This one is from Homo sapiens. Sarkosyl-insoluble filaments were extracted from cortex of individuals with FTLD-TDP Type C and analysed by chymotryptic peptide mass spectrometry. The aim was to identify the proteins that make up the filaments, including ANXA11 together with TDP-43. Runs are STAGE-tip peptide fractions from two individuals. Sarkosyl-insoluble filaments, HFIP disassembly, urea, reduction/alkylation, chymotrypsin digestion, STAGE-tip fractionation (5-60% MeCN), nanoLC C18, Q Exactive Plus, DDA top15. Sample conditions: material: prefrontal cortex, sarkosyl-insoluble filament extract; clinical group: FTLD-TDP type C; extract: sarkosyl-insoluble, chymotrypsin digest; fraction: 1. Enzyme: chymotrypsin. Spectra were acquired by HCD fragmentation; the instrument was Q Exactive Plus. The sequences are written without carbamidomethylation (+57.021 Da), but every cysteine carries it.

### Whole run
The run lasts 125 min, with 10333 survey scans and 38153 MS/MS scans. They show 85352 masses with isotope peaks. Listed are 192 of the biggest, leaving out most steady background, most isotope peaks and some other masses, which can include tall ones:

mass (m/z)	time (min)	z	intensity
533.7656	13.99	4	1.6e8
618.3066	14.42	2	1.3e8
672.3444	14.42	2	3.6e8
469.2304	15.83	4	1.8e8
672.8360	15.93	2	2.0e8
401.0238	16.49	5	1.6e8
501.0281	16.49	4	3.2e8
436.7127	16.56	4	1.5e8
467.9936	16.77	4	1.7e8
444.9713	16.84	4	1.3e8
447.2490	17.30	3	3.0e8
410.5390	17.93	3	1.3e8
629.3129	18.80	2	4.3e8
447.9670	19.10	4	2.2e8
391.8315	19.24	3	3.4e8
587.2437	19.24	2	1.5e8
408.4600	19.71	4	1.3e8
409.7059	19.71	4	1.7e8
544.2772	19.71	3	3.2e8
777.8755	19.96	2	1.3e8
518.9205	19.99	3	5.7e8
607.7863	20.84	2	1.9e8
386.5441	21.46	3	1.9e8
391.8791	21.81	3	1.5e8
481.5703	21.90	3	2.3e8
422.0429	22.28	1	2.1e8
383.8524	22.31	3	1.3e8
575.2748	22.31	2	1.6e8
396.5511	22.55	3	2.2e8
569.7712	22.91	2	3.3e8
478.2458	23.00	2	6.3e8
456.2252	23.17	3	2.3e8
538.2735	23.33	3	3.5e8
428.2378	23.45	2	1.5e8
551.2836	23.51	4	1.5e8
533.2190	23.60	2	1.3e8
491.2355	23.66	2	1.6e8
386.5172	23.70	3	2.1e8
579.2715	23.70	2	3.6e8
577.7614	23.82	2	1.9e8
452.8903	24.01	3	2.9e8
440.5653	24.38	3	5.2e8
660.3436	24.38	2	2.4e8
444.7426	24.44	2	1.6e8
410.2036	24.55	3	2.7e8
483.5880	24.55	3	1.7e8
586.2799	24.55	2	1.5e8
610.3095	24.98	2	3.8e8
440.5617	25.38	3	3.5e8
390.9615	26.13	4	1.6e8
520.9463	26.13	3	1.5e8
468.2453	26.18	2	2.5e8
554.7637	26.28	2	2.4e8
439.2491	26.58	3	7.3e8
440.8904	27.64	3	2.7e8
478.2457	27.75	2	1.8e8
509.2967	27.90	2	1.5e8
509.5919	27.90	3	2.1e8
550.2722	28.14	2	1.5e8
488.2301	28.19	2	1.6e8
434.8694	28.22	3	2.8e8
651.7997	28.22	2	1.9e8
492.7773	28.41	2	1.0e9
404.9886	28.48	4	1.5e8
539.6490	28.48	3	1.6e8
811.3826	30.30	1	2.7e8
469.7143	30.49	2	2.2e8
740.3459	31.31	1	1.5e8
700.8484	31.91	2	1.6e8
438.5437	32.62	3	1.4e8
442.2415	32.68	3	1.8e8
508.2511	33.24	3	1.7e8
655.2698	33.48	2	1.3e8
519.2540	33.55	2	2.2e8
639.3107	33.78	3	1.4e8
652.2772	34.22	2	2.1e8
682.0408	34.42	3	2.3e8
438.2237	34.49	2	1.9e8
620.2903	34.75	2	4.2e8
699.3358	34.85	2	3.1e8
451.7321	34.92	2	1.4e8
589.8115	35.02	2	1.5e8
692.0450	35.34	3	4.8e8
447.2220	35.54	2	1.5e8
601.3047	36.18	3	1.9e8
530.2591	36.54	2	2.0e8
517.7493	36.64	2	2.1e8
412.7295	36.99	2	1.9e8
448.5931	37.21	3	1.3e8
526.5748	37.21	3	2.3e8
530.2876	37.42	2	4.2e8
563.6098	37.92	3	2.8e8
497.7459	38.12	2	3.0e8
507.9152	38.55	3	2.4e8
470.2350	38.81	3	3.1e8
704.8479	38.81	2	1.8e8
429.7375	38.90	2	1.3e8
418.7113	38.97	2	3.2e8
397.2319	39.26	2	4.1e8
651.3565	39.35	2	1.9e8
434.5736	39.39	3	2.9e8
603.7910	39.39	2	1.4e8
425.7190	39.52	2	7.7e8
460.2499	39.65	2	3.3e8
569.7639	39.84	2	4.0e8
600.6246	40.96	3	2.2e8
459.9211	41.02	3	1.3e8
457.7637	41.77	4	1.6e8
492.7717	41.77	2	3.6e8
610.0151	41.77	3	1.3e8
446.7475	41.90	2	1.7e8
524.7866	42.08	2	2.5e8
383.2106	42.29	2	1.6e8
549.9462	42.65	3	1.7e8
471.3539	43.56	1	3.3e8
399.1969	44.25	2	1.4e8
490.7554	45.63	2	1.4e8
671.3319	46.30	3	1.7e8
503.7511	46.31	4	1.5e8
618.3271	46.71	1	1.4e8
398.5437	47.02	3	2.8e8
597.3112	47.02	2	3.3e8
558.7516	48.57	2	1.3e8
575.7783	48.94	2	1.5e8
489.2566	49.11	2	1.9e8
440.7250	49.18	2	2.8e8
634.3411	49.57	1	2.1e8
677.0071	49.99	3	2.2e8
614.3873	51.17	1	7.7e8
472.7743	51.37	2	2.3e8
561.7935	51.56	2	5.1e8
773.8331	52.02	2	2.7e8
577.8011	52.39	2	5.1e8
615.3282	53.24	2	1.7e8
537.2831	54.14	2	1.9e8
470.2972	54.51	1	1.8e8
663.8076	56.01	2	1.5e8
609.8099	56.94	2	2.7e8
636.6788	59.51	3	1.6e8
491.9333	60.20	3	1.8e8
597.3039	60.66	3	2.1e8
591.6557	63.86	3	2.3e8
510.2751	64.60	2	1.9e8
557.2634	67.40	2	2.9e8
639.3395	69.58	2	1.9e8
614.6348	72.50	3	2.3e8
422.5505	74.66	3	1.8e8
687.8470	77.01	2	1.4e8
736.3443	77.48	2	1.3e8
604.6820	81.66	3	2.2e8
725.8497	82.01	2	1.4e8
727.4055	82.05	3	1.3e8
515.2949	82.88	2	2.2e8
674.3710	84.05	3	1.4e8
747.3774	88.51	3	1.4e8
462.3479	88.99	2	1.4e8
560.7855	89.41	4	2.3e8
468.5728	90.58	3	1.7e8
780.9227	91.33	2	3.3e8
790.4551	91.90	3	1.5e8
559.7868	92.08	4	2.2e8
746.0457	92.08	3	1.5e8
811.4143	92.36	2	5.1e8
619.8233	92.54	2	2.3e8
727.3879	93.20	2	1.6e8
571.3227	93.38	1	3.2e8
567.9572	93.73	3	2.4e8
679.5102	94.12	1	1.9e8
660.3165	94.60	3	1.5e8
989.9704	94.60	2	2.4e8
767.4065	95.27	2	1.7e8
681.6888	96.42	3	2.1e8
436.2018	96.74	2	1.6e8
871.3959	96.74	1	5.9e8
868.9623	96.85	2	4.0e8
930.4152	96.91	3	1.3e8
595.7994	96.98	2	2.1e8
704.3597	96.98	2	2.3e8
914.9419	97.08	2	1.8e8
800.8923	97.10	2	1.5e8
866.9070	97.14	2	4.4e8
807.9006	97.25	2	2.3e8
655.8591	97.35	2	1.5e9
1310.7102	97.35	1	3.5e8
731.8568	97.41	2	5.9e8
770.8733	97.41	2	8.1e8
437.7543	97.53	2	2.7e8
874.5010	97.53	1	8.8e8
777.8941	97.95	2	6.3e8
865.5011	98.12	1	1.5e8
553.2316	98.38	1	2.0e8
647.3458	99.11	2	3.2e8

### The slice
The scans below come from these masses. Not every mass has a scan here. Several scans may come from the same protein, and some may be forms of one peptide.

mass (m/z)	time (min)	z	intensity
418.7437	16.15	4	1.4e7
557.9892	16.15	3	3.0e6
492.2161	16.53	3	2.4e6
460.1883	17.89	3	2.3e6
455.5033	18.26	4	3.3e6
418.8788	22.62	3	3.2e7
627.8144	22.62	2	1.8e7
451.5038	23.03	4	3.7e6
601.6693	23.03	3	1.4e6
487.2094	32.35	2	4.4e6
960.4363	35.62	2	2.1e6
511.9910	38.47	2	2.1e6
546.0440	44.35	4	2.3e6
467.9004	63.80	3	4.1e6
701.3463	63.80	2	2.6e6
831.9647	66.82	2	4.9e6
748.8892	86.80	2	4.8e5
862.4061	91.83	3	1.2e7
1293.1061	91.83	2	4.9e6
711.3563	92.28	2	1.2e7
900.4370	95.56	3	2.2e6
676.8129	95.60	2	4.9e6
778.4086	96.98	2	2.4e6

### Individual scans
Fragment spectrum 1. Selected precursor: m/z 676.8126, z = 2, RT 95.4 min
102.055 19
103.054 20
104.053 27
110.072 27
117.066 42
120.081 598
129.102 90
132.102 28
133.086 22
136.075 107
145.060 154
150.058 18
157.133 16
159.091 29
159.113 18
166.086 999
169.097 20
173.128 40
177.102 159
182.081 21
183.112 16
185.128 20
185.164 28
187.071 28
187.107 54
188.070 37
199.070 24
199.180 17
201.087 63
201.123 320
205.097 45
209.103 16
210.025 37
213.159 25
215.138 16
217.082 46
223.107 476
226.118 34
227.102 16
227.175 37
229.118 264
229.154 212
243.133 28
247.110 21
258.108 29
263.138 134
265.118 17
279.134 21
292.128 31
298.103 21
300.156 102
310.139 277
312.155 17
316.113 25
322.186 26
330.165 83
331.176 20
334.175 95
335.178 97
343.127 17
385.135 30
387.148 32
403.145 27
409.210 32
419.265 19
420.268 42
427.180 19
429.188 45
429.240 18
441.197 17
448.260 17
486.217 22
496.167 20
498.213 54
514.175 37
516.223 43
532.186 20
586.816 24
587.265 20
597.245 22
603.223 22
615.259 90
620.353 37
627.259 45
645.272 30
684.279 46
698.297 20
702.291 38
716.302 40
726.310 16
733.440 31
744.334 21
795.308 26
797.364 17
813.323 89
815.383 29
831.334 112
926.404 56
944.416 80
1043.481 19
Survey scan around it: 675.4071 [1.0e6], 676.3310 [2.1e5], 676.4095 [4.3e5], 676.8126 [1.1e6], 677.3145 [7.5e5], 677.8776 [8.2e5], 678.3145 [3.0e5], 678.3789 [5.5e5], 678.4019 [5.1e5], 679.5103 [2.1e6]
Interpreted peaks:
y1: 166.09
y2: 223.11
y3: 310.14
y4: 409.21
b2: 229.12
b3: 300.16
b5: 486.22
b6: 615.26
b7: 702.29
b8: 831.33
b9: 944.42
b10: 1043.48
y2-H2O: 205.10
y3-H2O: 292.13
b6-H2O: 597.25
b7-H2O: 684.28
b8-H2O: 813.32
b9-H2O: 926.40
a2: 201.12
a6: 587.27
int SG-CO: 117.07
int SG: 145.06
int LA-CO: 157.13
int VS-CO: 159.11
int VS-H2O: 169.10
int LA: 185.13
int LV-CO: 185.16
int EG: 187.07
int VS: 187.11
int ES-H2O: 199.07
int AE: 201.09
int LV: 213.16
int EL-CO: 215.14
int ES: 217.08
int EL: 243.13
int AEG: 258.11
int EGE-H2O: 298.10
int SEL-H2O: 312.16
int EGE: 316.11
int SEL: 330.17
int AEGE: 387.15
int EGES: 403.15
immonium E: 102.06
immonium F: 120.08
Peptide: DLAEGESELVSGF
Chance of being right: 0.99
Source protein: NADH-ubiquinone oxidoreductase chain 1 (MT-ND1, P03886)

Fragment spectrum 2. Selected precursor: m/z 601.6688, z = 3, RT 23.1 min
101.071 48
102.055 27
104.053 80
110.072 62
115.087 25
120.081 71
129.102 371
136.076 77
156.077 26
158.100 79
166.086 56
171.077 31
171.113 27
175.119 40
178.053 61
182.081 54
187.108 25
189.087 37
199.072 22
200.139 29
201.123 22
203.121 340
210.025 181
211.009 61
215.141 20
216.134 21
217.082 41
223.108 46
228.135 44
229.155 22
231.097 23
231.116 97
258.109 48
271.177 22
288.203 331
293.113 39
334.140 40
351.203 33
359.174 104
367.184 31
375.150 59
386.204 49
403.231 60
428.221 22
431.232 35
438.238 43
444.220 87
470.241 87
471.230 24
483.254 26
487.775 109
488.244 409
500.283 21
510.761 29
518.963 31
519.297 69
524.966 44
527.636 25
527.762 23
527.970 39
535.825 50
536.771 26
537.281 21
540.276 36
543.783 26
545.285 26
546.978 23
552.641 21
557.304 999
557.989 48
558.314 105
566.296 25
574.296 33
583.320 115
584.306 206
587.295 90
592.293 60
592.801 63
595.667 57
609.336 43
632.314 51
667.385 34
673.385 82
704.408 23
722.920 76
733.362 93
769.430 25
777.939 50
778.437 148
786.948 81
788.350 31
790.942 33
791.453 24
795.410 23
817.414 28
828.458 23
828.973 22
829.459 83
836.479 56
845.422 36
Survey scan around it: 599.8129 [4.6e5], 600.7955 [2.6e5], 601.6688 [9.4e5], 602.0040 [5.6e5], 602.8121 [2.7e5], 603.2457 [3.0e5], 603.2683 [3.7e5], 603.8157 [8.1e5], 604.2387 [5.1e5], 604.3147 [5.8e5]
Interpreted peaks:
y1: 166.09
y2: 223.11
y3: 351.20
y4: 438.24
y6: 632.31
y7: 733.36
y7 2+: 367.18
y8 2+: 431.23
y9 2+: 487.78
y10 2+: 545.29
y11 2+: 609.34
y12 2+: 673.39
y13 2+: 722.92
y14 2+: 786.95
y14 3+: 524.97
y15 2+: 836.48
y15 3+: 557.99
b2: 231.12
b3: 359.17
b7: 829.46
b9 2+: 535.83
b14 2+: 790.94
y10-NH3 2+: 536.77
y14-H2O 2+: 777.94
y14-NH3 2+: 778.44
a2: 203.12
precursor-H2O 3+: 595.67
immonium Q: 101.07
immonium M: 104.05
immonium H: 110.07
immonium F: 120.08
Peptide: MVQVKKDLKTGHSKGF
Chance of being right: 0.99
Source protein: TAR DNA-binding protein 43 (TARDBP, Q13148)

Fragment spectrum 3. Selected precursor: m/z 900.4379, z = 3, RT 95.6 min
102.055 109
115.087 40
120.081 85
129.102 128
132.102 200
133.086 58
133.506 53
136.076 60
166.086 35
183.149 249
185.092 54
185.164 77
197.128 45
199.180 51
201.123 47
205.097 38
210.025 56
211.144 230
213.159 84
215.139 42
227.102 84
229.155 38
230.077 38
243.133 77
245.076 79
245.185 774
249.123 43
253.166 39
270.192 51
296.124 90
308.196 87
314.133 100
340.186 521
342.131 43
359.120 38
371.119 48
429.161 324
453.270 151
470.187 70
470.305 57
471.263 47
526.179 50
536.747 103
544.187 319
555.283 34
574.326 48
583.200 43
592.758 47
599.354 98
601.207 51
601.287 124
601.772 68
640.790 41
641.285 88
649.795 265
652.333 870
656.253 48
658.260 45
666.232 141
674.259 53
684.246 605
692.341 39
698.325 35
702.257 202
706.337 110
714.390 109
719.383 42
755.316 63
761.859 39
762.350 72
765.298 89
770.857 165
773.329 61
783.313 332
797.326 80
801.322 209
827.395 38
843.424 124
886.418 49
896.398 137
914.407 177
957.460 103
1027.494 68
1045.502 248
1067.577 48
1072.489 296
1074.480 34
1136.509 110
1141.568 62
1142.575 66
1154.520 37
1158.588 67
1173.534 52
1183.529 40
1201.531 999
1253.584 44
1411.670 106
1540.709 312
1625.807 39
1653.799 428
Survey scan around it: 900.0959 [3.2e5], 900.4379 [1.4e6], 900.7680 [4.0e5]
Interpreted peaks:
y1: 132.10
y2: 245.19
y10: 1045.50
y11: 1158.59
b2: 270.19
b4: 470.31
b5: 599.35
b7: 843.42
b8: 957.46
b9: 1072.49
b9 2+: 536.75
b10: 1201.53
b11 2+: 649.80
b12: 1411.67
b12 2+: 706.34
b13: 1540.71
b13 2+: 770.86
b14: 1653.80
b14 2+: 827.40
y10-H2O: 1027.49
b2-NH3: 253.17
b10-H2O: 1183.53
b10-NH3 2+: 592.76
b11-H2O 2+: 640.79
b11-NH3 2+: 641.29
b13-H2O 2+: 761.86
b13-NH3 2+: 762.35
a10: 1173.53
a14: 1625.81
int PSE-H2O: 296.12
int PSE: 314.13
int EPI: 340.19
int DEP: 342.13
int DEN: 359.12
int PSED: 429.16
int PIEI: 453.27
int PSEDD: 544.19
int PSEDDG: 601.21
immonium E: 102.06
Peptide: IRVTEDENDEPIEIPSEDDGTVLL selected as M+1
Chance of being right: 0.99
Source protein: TAR DNA-binding protein 43 (TARDBP, Q13148)

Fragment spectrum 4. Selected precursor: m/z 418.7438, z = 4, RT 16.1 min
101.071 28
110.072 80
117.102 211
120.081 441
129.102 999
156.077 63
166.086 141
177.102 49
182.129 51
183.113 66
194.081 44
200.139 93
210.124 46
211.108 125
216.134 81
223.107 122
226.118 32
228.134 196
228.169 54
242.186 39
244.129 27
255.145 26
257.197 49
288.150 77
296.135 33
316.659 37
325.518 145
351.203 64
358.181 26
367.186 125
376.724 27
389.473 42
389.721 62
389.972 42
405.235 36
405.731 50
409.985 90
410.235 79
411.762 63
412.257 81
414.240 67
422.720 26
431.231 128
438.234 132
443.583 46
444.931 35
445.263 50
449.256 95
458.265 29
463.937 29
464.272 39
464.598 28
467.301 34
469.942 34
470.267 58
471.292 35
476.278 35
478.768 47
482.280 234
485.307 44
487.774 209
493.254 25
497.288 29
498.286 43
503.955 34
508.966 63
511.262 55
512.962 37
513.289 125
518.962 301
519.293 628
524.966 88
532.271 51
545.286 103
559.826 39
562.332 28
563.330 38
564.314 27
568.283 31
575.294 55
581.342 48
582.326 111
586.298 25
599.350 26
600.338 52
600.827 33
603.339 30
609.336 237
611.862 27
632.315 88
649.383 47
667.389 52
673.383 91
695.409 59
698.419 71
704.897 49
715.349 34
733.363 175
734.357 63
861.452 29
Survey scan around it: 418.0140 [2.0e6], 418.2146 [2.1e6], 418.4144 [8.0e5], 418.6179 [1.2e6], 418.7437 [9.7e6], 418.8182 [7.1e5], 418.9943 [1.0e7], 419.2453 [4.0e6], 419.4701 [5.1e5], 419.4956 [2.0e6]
Compared with scan 2, the neutral mass is about 131.04 Da lighter. The peaks in common include that scan's y7, y7 2+, y8 2+, y9 2+, y10 2+, y11 2+, y12 2+ and y14 3+. Shifted by that mass: scan 2's b3 to 228.13 (b2 here), b7 to 698.42 (b6 here).
Interpreted peaks:
y1: 166.09
y2: 223.11
y3: 351.20
y4: 438.23
y5: 575.29
y5 2+: 288.15
y6: 632.32
y6 2+: 316.66
y7: 733.36
y7 2+: 367.19
y8: 861.45
y8 2+: 431.23
y9 2+: 487.77
y9 3+: 325.52
y10 2+: 545.29
y11 2+: 609.34
y12 2+: 673.38
y12 3+: 449.26
y13 3+: 482.28
y14 3+: 524.97
b2: 228.13
b6: 698.42
y7-H2O: 715.35
y7-H2O 2+: 358.18
y8-NH3 2+: 422.72
y9-H2O 2+: 478.77
y11-NH3 2+: 600.83
b2-H2O: 210.12
b2-NH3: 211.11
a2: 200.14
precursor-H2O 4+: 414.24
int SK: 216.13
int VK: 228.17
int LK: 242.19
int KD: 244.13
int KK: 257.20
int TGH: 296.14
int VKKD: 471.29
int KKDL: 485.31
immonium Q: 101.07
immonium H: 110.07
immonium F: 120.08
Peptide: VQVKKDLKTGHSKGF
Chance of being right: 0.99
Source protein: TAR DNA-binding protein 43 (TARDBP, Q13148)

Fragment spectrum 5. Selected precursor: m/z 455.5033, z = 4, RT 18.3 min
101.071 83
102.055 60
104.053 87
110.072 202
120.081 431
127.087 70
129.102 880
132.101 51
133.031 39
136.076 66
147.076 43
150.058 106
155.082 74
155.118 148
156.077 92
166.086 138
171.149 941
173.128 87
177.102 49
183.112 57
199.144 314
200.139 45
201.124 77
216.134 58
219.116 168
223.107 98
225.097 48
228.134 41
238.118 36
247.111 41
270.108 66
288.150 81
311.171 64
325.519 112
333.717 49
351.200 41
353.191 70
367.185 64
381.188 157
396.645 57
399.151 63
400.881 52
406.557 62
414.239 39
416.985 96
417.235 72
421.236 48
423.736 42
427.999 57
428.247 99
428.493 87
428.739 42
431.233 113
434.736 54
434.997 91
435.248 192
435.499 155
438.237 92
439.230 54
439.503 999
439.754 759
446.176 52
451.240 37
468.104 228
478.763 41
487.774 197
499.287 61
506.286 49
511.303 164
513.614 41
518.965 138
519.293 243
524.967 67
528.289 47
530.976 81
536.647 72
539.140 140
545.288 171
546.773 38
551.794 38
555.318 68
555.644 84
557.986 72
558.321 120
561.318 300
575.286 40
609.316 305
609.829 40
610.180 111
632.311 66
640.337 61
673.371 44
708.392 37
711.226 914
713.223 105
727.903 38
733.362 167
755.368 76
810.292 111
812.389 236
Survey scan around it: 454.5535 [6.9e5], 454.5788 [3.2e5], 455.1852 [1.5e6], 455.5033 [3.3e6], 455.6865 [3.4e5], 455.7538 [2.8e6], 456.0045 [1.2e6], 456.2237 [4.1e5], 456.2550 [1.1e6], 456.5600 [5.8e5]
Compared with scan 2, this peptide measures about 16.00 Da heavier. The peaks in common include scan 2's y6, y7, y7 2+, y8 2+, y9 2+, y10 2+, y14 3+ and y15 3+. Moved by the same mass: scan 2's b2 to 247.11.
Interpreted peaks:
y1: 166.09
y2: 223.11
y3: 351.20
y4: 438.24
y5 2+: 288.15
y6: 632.31
y7: 733.36
y7 2+: 367.19
y8 2+: 431.23
y9 2+: 487.77
y9 3+: 325.52
y10 2+: 545.29
y11 3+: 406.56
y14 3+: 524.97
y15 3+: 557.99
b2: 247.11
y9-H2O 2+: 478.76
b2-CH4SO: 183.11
b3-CH4SO: 311.17
a2: 219.12
precursor-CH4SO 4+: 439.50
immonium Q: 101.07
immonium M: 104.05
immonium H: 110.07
immonium F: 120.08
precursor-CH4SO 4+ isotope: 439.75
y15 3+ isotope: 558.32
Peptide: M(ox)VQVKKDLKTGHSKGF
Chance of being right: 0.99
Source protein: TAR DNA-binding protein 43 (TARDBP, Q13148)

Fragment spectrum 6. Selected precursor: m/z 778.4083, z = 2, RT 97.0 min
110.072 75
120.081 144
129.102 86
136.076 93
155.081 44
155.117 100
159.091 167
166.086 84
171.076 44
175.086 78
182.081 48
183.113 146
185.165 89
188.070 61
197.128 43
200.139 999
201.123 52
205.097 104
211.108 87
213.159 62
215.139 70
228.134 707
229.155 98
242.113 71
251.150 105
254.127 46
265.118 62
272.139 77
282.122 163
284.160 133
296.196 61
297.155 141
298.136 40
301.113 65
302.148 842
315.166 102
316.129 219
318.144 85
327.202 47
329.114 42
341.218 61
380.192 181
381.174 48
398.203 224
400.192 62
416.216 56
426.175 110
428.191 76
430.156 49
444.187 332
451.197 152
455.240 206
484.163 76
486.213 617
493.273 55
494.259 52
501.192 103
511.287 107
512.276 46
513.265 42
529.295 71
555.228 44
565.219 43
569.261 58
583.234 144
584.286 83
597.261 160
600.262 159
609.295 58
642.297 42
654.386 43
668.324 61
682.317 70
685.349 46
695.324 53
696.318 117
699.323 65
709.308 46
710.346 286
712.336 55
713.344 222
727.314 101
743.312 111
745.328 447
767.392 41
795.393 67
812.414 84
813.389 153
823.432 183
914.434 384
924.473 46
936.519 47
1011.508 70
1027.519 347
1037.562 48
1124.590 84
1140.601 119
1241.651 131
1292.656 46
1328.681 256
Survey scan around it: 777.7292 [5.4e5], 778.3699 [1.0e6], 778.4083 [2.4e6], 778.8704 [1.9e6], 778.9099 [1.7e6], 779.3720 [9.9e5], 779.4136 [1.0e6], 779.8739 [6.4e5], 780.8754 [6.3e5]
Interpreted peaks:
y1: 205.10
y3: 455.24
y4: 584.29
y5: 712.34
y6: 813.39
y7: 914.43
y8: 1027.52
y9: 1140.60
y10: 1241.65
y11: 1328.68
b2: 228.13
b3: 315.17
b4: 416.22
b5: 529.30
b2-NH3: 211.11
b3-H2O: 297.16
b3-NH3: 298.14
b4-H2O: 398.20
b5-H2O: 511.29
b5-NH3: 512.28
a2: 200.14
int EHL: 380.19
immonium H: 110.07
immonium W: 159.09
Peptide: NLSTLITTQEHLW
Chance of being right: 0.99
Source protein: NADH-ubiquinone oxidoreductase chain 1 (MT-ND1, P03886)

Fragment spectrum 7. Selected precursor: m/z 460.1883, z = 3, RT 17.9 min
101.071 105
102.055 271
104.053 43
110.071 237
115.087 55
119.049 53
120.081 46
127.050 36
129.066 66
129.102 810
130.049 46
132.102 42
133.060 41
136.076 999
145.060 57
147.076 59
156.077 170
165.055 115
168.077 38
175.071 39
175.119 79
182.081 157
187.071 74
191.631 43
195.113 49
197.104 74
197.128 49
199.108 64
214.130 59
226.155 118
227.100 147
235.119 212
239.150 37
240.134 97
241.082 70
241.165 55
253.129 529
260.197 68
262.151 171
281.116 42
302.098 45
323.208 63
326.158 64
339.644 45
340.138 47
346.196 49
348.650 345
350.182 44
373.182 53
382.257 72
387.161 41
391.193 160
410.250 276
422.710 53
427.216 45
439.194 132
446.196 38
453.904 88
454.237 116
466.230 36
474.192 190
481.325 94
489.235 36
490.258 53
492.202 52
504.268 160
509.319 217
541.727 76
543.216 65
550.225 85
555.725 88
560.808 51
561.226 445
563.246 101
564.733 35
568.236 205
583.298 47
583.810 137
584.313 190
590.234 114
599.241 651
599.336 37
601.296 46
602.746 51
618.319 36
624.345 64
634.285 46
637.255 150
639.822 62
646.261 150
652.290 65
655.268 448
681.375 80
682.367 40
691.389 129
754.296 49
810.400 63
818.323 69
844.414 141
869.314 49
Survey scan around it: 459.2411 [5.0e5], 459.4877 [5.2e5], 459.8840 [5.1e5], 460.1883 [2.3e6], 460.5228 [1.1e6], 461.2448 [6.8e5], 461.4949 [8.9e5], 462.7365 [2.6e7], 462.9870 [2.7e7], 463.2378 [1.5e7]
Interpreted peaks:
y1: 182.08
y4: 568.24
y5: 655.27
y6: 818.32
y9 2+: 602.75
y10 2+: 646.26
b2: 175.07
b4: 446.20
b5: 561.23
b5 2+: 281.12
b9 2+: 541.73
b10 2+: 599.24
y4-H2O: 550.23
y5-H2O: 637.26
b5-H2O: 543.22
b10-H2O 2+: 590.23
a2: 147.08
int RDD: 387.16
int SRDD: 474.19
immonium Y: 136.08
Peptide: SSRDDYSRDDY
Chance of being right: 0.99
Source protein: Eukaryotic translation initiation factor 4B (EIF4B, P23588)

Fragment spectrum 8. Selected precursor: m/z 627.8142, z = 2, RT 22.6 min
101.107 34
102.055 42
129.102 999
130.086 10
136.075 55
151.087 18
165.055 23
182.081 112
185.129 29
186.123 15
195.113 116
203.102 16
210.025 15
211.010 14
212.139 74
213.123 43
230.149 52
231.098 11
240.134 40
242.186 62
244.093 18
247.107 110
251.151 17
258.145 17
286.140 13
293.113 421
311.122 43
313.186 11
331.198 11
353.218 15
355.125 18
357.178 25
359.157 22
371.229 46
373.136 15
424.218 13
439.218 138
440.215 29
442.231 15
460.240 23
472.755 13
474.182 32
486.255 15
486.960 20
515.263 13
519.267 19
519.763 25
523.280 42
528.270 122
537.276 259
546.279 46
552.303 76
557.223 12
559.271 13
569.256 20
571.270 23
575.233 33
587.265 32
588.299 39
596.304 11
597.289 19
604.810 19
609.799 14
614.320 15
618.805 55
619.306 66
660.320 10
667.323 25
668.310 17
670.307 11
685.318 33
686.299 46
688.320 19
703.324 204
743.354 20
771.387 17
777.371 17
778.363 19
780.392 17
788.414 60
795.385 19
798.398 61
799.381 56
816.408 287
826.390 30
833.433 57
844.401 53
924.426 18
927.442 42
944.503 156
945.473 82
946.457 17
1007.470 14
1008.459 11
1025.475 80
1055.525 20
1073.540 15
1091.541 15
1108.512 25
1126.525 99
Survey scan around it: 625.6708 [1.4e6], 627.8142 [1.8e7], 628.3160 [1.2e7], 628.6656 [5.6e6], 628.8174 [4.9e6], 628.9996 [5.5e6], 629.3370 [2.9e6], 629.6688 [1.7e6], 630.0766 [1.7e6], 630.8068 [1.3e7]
Interpreted peaks:
y1: 182.08
y2: 311.12
y3: 439.22
y4: 552.30
y5: 667.32
y6: 795.39
y7: 924.43
y8: 1025.48
y9: 1126.53
b2: 230.15
b3: 331.20
b4: 460.24
b5: 588.30
b6: 703.32
b7: 816.41
b8: 944.50
b8 2+: 472.76
b9: 1073.54
b9 2+: 537.28
y2-H2O: 293.11
y6-H2O: 777.37
y6-NH3: 778.36
y8-H2O: 1007.47
y8-NH3: 1008.46
y9-H2O: 1108.51
b2-H2O: 212.14
b2-NH3: 213.12
b3-H2O: 313.19
b4-H2O: 442.23
b5-NH3: 571.27
b5-NH3 2+: 286.14
b6-H2O: 685.32
b6-NH3: 686.30
b7-H2O: 798.40
b7-NH3: 799.38
b9-H2O: 1055.53
b9-H2O 2+: 528.27
a1: 101.11
a7: 788.41
precursor-H2O 2+: 618.81
precursor-NH3 2+: 619.31
int TT: 203.10
int TE: 231.10
int KE-H2O: 240.13
int LK: 242.19
int QD: 244.09
int KE: 258.15
int LKE-H2O: 353.22
int EQD-H2O: 355.13
int QDL: 357.18
int TEQ: 359.16
int LKE: 371.23
int EQD: 373.14
int TEQD: 474.18
int DLKE: 486.26
immonium E: 102.06
immonium Y: 136.08
Peptide: KTTEQDLKEY
Chance of being right: 0.99
Source protein: TAR DNA-binding protein 43 (TARDBP, Q13148)

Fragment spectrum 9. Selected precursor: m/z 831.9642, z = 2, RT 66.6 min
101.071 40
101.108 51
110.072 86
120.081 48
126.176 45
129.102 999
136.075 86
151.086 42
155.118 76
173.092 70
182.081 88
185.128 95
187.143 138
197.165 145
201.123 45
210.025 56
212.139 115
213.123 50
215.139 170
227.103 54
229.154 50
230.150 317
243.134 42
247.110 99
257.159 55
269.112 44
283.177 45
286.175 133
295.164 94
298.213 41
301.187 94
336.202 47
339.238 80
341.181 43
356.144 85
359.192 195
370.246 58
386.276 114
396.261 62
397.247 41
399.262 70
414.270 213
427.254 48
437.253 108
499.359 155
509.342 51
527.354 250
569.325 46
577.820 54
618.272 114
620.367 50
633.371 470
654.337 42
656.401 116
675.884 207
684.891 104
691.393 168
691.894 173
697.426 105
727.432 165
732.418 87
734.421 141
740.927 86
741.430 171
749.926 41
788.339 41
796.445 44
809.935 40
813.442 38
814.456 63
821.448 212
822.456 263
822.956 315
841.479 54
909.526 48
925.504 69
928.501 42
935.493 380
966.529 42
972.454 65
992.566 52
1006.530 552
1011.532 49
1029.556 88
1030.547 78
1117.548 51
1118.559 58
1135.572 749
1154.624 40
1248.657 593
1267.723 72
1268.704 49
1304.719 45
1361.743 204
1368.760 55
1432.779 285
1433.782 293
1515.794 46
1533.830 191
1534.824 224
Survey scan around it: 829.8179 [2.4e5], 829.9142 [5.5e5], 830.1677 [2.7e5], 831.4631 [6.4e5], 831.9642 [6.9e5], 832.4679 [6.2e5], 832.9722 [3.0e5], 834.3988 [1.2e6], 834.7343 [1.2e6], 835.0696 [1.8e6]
Interpreted peaks:
y1: 182.08
y2: 295.16
y9: 966.53
y13: 1433.78
b2: 230.15
b3: 359.19
b5: 569.33
b6: 697.43
b11: 1154.62
b11 2+: 577.82
b12: 1267.72
b13: 1368.76
b13 2+: 684.89
b14 2+: 741.43
b2-H2O: 212.14
b2-NH3: 213.12
b3-H2O: 341.18
b13-H2O 2+: 675.88
b14-H2O 2+: 732.42
precursor-H2O 2+: 822.96
immonium K: 101.11
immonium Y: 136.08
Peptide: TKEPLKPATSTITLY
Chance of being right: 0.90
Source protein: NADH-ubiquinone oxidoreductase chain 1 (MT-ND1, P03886)

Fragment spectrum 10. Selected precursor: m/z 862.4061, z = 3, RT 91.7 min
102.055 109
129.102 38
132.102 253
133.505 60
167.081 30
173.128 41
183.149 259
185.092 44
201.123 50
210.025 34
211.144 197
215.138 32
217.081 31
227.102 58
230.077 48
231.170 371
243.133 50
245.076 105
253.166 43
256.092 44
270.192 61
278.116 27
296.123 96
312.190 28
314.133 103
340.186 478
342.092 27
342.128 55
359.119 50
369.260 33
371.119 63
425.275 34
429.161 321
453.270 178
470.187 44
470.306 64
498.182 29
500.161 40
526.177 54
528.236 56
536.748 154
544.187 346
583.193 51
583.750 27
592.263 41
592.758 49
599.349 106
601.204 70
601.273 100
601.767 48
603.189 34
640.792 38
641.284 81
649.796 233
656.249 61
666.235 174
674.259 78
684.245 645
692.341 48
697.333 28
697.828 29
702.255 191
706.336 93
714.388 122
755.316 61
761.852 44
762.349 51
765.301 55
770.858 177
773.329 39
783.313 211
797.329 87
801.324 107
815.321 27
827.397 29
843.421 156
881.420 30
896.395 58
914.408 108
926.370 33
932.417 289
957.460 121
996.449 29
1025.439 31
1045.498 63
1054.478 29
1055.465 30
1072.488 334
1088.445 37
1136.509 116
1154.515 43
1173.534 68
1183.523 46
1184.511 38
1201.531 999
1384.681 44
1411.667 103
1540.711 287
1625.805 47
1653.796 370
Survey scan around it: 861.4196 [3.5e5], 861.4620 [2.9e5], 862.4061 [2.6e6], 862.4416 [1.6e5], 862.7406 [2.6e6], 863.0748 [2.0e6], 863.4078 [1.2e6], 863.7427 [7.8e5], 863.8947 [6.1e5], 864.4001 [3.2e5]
Interpreted peaks:
y1: 132.10
y2: 231.17
y9: 932.42
y10: 1045.50
y13: 1384.68
b2: 270.19
b3: 369.26
b4: 470.31
b5: 599.35
b7: 843.42
b8: 957.46
b9: 1072.49
b9 2+: 536.75
b10: 1201.53
b10 2+: 601.27
b11 2+: 649.80
b12: 1411.67
b12 2+: 706.34
b13: 1540.71
b13 2+: 770.86
b14: 1653.80
b14 2+: 827.40
y9-H2O: 914.41
b2-NH3: 253.17
b9-H2O: 1054.48
b9-NH3: 1055.47
b9-NH3 2+: 528.24
b10-H2O: 1183.52
b10-NH3: 1184.51
b10-H2O 2+: 592.26
b10-NH3 2+: 592.76
b11-H2O 2+: 640.79
b11-NH3 2+: 641.28
b12-H2O 2+: 697.33
b12-NH3 2+: 697.83
b13-H2O 2+: 761.85
b13-NH3 2+: 762.35
a10: 1173.53
a14: 1625.81
int PS-H2O: 167.08
int VT-CO: 173.13
int PI-CO: 183.15
int PS: 185.09
int VT: 201.12
int PI: 211.14
int IE-CO: 215.14
int SE: 217.08
int EP: 227.10
int ND: 230.08
int IE: 243.13
int ED: 245.08
int PSE-H2O: 296.12
int PSE: 314.13
int EPI: 340.19
int DEP: 342.13
int DEN: 359.12
int PSED: 429.16
int PIEI: 453.27
int PSEDD: 544.19
immonium E: 102.06
Peptide: IRVTEDENDEPIEIPSEDDGTVL
Chance of being right: 0.99
Source protein: TAR DNA-binding protein 43 (TARDBP, Q13148)

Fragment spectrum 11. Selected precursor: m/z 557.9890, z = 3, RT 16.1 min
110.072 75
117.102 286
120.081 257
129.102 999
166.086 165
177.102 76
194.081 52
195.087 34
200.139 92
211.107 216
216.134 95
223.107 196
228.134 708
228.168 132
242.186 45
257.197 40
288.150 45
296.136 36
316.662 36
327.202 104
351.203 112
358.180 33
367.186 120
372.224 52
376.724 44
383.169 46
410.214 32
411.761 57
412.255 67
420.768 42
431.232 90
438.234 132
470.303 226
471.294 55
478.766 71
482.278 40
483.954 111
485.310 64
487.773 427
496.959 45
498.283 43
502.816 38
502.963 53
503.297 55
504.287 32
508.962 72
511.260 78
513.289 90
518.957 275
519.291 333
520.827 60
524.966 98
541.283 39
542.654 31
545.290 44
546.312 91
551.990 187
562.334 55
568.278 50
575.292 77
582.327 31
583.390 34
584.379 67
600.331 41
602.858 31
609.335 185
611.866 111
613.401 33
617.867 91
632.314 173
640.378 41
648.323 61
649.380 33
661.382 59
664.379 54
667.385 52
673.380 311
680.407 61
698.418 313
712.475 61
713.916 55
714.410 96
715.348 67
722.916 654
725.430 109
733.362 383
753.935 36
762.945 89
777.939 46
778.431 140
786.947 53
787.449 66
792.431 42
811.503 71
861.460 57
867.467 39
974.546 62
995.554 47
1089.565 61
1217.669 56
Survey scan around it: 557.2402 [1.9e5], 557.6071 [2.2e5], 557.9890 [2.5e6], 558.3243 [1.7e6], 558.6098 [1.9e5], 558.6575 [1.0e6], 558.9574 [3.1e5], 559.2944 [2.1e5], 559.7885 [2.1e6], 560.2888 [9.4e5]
The same neutral mass as scan 4, at another charge and at about the same time. The peaks in common include scan 4's y8, y8 2+, y9 2+, y10 2+, y11 2+, y12 2+, y13 3+ and y14 3+.
Interpreted peaks:
y1: 166.09
y2: 223.11
y3: 351.20
y4: 438.23
y5: 575.29
y5 2+: 288.15
y6: 632.31
y6 2+: 316.66
y7: 733.36
y7 2+: 367.19
y8: 861.46
y8 2+: 431.23
y9: 974.55
y9 2+: 487.77
y10: 1089.57
y10 2+: 545.29
y11: 1217.67
y11 2+: 609.34
y12 2+: 673.38
y13 2+: 722.92
y13 3+: 482.28
y14 2+: 786.95
y14 3+: 524.97
b2: 228.13
b3: 327.20
b5: 583.39
b6: 698.42
b7: 811.50
b8 2+: 470.30
b9 2+: 520.83
b11 2+: 617.87
b12 2+: 661.38
b13 2+: 725.43
b14 2+: 753.94
y7-H2O: 715.35
y7-H2O 2+: 358.18
y9-H2O 2+: 478.77
y11-H2O 2+: 600.33
y12-H2O 2+: 664.38
y13-H2O 2+: 713.92
y13-NH3 2+: 714.41
y14-H2O 2+: 777.94
y14-NH3 2+: 778.43
b2-NH3: 211.11
b6-H2O: 680.41
a2: 200.14
precursor-H2O 3+: 551.99
int GH: 195.09
int SK: 216.13
int VK: 228.17
int LK: 242.19
int KK: 257.20
int TGH: 296.14
int KKD: 372.22
int TGHS: 383.17
int GHSK: 410.21
int VKKD: 471.29
int KKDL: 485.31
immonium H: 110.07
immonium F: 120.08
y14 2+ isotope: 787.45
Peptide: VQVKKDLKTGHSKGF
Chance of being right: 0.99
Source protein: TAR DNA-binding protein 43 (TARDBP, Q13148)

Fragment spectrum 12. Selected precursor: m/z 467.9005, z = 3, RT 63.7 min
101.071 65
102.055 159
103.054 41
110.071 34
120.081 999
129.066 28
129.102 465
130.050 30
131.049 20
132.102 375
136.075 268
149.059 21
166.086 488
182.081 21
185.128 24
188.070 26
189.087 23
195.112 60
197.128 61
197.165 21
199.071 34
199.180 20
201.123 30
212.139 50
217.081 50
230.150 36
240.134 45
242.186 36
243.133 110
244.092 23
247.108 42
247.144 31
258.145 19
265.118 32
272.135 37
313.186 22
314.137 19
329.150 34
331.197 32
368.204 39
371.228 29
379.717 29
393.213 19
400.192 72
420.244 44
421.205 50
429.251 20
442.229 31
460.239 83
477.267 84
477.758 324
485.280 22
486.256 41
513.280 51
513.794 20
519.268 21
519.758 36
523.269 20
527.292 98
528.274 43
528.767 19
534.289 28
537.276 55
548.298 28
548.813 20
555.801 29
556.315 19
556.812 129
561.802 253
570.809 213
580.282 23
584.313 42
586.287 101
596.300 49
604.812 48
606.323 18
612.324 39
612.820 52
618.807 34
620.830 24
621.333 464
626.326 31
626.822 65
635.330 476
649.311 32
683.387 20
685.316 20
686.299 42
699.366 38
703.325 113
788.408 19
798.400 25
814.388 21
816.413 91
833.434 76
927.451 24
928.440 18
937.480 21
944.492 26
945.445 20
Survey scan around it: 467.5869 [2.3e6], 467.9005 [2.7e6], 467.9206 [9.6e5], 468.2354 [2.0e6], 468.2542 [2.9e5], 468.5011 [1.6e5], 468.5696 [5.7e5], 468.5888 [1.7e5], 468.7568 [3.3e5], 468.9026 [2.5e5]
Against scan 8, the neutral mass is about 147.07 Da heavier. The peaks in common include that scan's b2, b3, b4, b6, b7, b8 and b9 2+. Shifted by that mass: that scan's y1 to 329.15 (y2 here), y3 to 586.29 (y4 here), y4 to 699.37 (y5 here), y5 to 814.39 (y6 here).
Interpreted peaks:
y1: 166.09
y2: 329.15
y4: 586.29
y5: 699.37
y6: 814.39
b2: 230.15
b3: 331.20
b4: 460.24
b6: 703.33
b7: 816.41
b8: 944.49
b9 2+: 537.28
b10 2+: 618.81
b2-H2O: 212.14
b3-H2O: 313.19
b4-H2O: 442.23
b6-H2O: 685.32
b6-NH3: 686.30
b7-H2O: 798.40
b7-NH3 2+: 400.19
b9-H2O 2+: 528.27
b9-NH3 2+: 528.77
a7: 788.41
int LKE: 371.23
int KEY: 421.21
int DLKE: 486.26
int LKEY: 534.29
immonium Q: 101.07
immonium E: 102.06
immonium F: 120.08
immonium Y: 136.08
Peptide: KTTEQDLKEYF
Chance of being right: 0.99
Source protein: TAR DNA-binding protein 43 (TARDBP, Q13148)

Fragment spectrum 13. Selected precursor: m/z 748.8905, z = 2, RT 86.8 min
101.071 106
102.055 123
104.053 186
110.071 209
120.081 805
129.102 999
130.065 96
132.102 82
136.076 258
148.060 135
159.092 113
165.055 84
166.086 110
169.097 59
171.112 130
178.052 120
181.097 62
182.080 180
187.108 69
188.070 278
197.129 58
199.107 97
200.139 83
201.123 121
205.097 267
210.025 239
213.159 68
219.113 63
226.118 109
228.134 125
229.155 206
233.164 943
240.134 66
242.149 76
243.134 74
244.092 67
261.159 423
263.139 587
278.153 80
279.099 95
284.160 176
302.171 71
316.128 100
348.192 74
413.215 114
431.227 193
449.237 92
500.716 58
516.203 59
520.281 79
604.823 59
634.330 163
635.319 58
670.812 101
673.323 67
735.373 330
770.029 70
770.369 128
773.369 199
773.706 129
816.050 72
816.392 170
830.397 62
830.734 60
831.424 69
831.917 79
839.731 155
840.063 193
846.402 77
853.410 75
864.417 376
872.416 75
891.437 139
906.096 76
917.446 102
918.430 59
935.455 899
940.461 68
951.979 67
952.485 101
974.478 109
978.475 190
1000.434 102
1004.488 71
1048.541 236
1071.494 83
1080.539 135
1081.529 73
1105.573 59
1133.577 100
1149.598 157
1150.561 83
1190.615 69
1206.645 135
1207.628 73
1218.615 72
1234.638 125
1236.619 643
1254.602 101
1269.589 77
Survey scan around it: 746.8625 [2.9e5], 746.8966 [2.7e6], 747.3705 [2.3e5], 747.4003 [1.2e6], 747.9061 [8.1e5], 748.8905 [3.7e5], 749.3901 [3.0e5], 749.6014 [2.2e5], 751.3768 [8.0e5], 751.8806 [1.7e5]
Interpreted peaks:
y1: 166.09
y2: 263.14
y4: 520.28
y5: 634.33
y6: 735.37
y7: 864.42
y8: 935.46
y9: 1048.54
y10: 1149.60
y11: 1236.62
b2: 261.16
b3: 348.19
b4: 449.24
b10: 1133.58
b11: 1234.64
y7-H2O: 846.40
y8-H2O: 917.45
y8-NH3: 918.43
y11-H2O: 1218.62
b4-H2O: 431.23
a2: 233.16
a11: 1206.65
int TP-CO: 171.11
int TP-H2O: 181.10
int TP: 199.11
int IS: 201.12
int IST-H2O: 284.16
int IST: 302.17
immonium E: 102.06
immonium F: 120.08
Peptide: FISTLAETNRTPF
Chance of being right: 0.99
Source protein: NADH-ubiquinone oxidoreductase chain 1 (MT-ND1, P03886)

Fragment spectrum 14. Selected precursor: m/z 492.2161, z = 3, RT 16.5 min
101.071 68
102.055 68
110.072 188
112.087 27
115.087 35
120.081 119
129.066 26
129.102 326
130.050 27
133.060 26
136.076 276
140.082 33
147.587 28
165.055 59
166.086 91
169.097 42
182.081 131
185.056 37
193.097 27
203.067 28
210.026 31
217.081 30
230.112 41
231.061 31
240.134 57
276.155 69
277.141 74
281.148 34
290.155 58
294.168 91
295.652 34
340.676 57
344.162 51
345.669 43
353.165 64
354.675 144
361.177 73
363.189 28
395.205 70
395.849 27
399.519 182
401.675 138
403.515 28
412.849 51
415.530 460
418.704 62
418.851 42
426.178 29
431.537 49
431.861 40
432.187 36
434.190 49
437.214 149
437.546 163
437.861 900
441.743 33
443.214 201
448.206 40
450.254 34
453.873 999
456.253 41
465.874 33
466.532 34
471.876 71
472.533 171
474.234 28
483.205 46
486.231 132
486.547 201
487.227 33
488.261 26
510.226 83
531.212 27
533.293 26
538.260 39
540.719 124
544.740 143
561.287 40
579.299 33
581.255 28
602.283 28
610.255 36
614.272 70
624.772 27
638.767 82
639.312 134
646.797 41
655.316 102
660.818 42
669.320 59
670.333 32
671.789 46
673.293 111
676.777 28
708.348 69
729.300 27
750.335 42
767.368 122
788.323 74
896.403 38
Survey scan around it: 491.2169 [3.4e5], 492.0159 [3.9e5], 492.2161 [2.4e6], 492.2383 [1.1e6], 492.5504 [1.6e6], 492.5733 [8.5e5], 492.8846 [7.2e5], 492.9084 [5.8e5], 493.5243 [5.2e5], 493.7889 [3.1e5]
Interpreted peaks:
y1: 182.08
y3: 395.21
y4: 510.23
y5: 673.29
y6: 788.32
y9 2+: 544.74
y10 3+: 415.53
y11 3+: 453.87
b2: 231.06
b5: 531.21
b6 2+: 344.16
b7 2+: 401.68
b8 2+: 483.21
b9 2+: 540.72
y10-NH3 2+: 614.27
y11-NH3 2+: 671.79
b4-H2O: 426.18
b10-NH3 2+: 610.26
b11-NH3 2+: 638.77
a2: 203.07
immonium R-NH3: 112.09
immonium Y: 136.08
Peptide: DDRGSRDYDRGY
Chance of being right: 0.99
Source protein: Eukaryotic translation initiation factor 4B (EIF4B, P23588)

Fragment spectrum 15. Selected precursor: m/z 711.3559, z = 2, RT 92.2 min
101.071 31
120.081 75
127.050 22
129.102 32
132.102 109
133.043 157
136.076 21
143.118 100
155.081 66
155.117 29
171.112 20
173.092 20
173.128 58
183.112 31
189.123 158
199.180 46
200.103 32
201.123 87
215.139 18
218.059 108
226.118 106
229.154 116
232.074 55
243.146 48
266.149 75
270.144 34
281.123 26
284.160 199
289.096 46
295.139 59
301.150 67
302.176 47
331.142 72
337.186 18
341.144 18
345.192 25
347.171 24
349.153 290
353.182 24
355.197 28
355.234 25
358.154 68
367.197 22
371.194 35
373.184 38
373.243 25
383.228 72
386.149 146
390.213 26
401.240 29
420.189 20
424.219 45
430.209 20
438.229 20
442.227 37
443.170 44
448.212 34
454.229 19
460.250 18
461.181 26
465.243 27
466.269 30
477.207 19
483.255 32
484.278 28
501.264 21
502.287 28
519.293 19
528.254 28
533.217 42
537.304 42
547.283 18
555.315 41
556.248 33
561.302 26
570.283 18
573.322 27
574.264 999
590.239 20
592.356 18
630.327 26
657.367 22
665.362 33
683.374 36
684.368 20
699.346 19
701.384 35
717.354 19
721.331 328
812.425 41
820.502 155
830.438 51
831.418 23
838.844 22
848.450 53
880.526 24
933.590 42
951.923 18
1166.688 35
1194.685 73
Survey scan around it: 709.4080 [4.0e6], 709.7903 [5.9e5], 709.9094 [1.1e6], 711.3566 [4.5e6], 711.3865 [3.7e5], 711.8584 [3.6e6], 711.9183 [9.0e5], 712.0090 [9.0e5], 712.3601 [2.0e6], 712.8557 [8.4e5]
Interpreted peaks:
y1: 132.10
y2: 189.12
y3: 349.15
y4: 420.19
y5: 477.21
y6: 574.26
y7: 721.33
b2: 201.12
b4: 401.24
b5: 502.29
b6: 573.32
b7: 701.38
b8: 848.45
y2-H2O: 171.11
y3-H2O: 331.14
b2-H2O: 183.11
b3-H2O: 284.16
b4-H2O: 383.23
b5-H2O: 484.28
b6-H2O: 555.32
b7-H2O: 683.37
b8-H2O: 830.44
b8-NH3: 831.42
a2: 173.13
a4: 373.24
int PG: 155.08
int TA: 173.09
int AQ: 200.10
int CG: 218.06
int PGA: 226.12
int AC: 232.07
int GAC: 289.10
int TAQ: 301.15
int AQF: 347.17
int QFP: 373.18
int PGAC: 386.15
int QFPG: 430.21
int PGACG: 443.17
immonium Q: 101.07
immonium F: 120.08
immonium C(cam): 133.04
Peptide: LSTVTAQFPGACGL
Chance of being right: 0.99
Source protein: TAR DNA-binding protein 43 (TARDBP, Q13148)

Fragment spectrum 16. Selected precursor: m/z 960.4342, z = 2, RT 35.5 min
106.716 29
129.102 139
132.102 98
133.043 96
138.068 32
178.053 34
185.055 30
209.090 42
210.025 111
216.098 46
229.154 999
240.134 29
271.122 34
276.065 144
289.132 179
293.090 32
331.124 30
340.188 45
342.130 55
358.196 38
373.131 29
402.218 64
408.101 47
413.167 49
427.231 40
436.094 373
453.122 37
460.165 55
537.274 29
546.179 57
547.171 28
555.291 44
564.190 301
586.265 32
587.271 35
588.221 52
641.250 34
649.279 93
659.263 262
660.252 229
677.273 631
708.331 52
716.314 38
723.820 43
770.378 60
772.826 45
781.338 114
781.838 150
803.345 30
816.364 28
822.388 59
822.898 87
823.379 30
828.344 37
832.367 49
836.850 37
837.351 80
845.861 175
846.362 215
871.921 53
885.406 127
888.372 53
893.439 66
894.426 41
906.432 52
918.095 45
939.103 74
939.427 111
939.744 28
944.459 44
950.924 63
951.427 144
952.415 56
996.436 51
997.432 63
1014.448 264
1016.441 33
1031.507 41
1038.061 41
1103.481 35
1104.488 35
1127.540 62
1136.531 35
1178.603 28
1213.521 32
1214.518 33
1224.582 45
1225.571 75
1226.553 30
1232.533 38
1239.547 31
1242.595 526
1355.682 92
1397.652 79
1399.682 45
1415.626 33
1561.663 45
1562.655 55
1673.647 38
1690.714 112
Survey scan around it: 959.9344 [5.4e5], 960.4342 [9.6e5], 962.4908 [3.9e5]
Interpreted peaks:
y1: 132.10
y2: 229.15
y3: 358.20
y7: 816.36
y8: 944.46
y9: 1031.51
y11: 1242.60
y12: 1355.68
b2: 276.07
b3: 436.09
b4: 564.19
b5: 677.27
b7: 888.37
b12 2+: 723.82
b13: 1561.66
b13 2+: 781.34
b14: 1690.71
b14 2+: 845.86
y3-H2O: 340.19
y10-H2O: 1127.54
y11-H2O: 1224.58
y11-NH3: 1225.57
b4-H2O: 546.18
b5-H2O: 659.26
b5-NH3: 660.25
b10-NH3: 1214.52
b13-NH3 2+: 772.83
b14-H2O 2+: 836.85
b14-NH3 2+: 837.35
a1: 133.04
a3: 408.10
a5: 649.28
precursor-H2O 2+: 950.92
precursor-NH3 2+: 951.43
int QS: 216.10
int CK: 289.13
int SQD: 331.12
int DEP: 342.13
int CKL: 402.22
int PNSK: 427.23
int SQDE: 460.17
int PNSKQ: 555.29
b13 2+ isotope: 781.84
b14 2+ isotope: 846.36
b13 isotope: 1562.66
Peptide: CDCKLPNSKQSQDEPL selected as M+1
Chance of being right: 0.99
Source protein: TAR DNA-binding protein 43 (TARDBP, Q13148)

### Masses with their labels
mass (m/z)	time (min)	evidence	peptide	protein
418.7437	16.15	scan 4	VQVKKDLKTGHSKGF	TARDBP
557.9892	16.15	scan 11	VQVKKDLKTGHSKGF	TARDBP
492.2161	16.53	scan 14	DDRGSRDYDRGY	EIF4B
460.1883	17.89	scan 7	SSRDDYSRDDY	EIF4B
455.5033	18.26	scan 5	M(ox)VQVKKDLKTGHSKGF	TARDBP
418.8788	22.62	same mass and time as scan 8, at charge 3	KTTEQDLKEY	TARDBP
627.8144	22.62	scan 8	KTTEQDLKEY	TARDBP
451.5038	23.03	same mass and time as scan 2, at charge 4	MVQVKKDLKTGHSKGF	TARDBP
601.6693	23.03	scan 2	MVQVKKDLKTGHSKGF	TARDBP
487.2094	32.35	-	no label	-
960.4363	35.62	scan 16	CDCKLPNSKQSQDEPL selected as M+1	TARDBP
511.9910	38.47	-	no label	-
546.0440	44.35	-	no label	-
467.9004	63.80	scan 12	KTTEQDLKEYF	TARDBP
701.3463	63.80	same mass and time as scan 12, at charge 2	KTTEQDLKEYF	TARDBP
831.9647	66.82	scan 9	TKEPLKPATSTITLY	MT-ND1
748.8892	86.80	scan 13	FISTLAETNRTPF	MT-ND1
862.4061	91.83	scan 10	IRVTEDENDEPIEIPSEDDGTVL	TARDBP
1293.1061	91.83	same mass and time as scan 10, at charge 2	IRVTEDENDEPIEIPSEDDGTVL	TARDBP
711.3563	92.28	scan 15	LSTVTAQFPGACGL	TARDBP
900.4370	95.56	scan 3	IRVTEDENDEPIEIPSEDDGTVLL selected as M+1	TARDBP
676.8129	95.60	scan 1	DLAEGESELVSGF	MT-ND1
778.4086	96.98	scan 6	NLSTLITTQEHLW	MT-ND1

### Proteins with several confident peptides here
- Scans 1, 6, 9 and 13: 4 peptides of NADH-ubiquinone oxidoreductase chain 1 (MT-ND1, P03886). These scans cover residues 57-71, 161-173 and 186-211 of its 318 residues.
- Scans 2, 3, 4, 5, 8, 10, 11, 12, 15 and 16: 8 peptides of TAR DNA-binding protein 43 (TARDBP, Q13148). These scans cover residues 5-41, 114-124, 132-147 and 173-188 of its 414 residues.
- Scans 7 and 14: 2 peptides of Eukaryotic translation initiation factor 4B (EIF4B, P23588). These scans cover residues 259-270 and 311-321 of its 611 residues.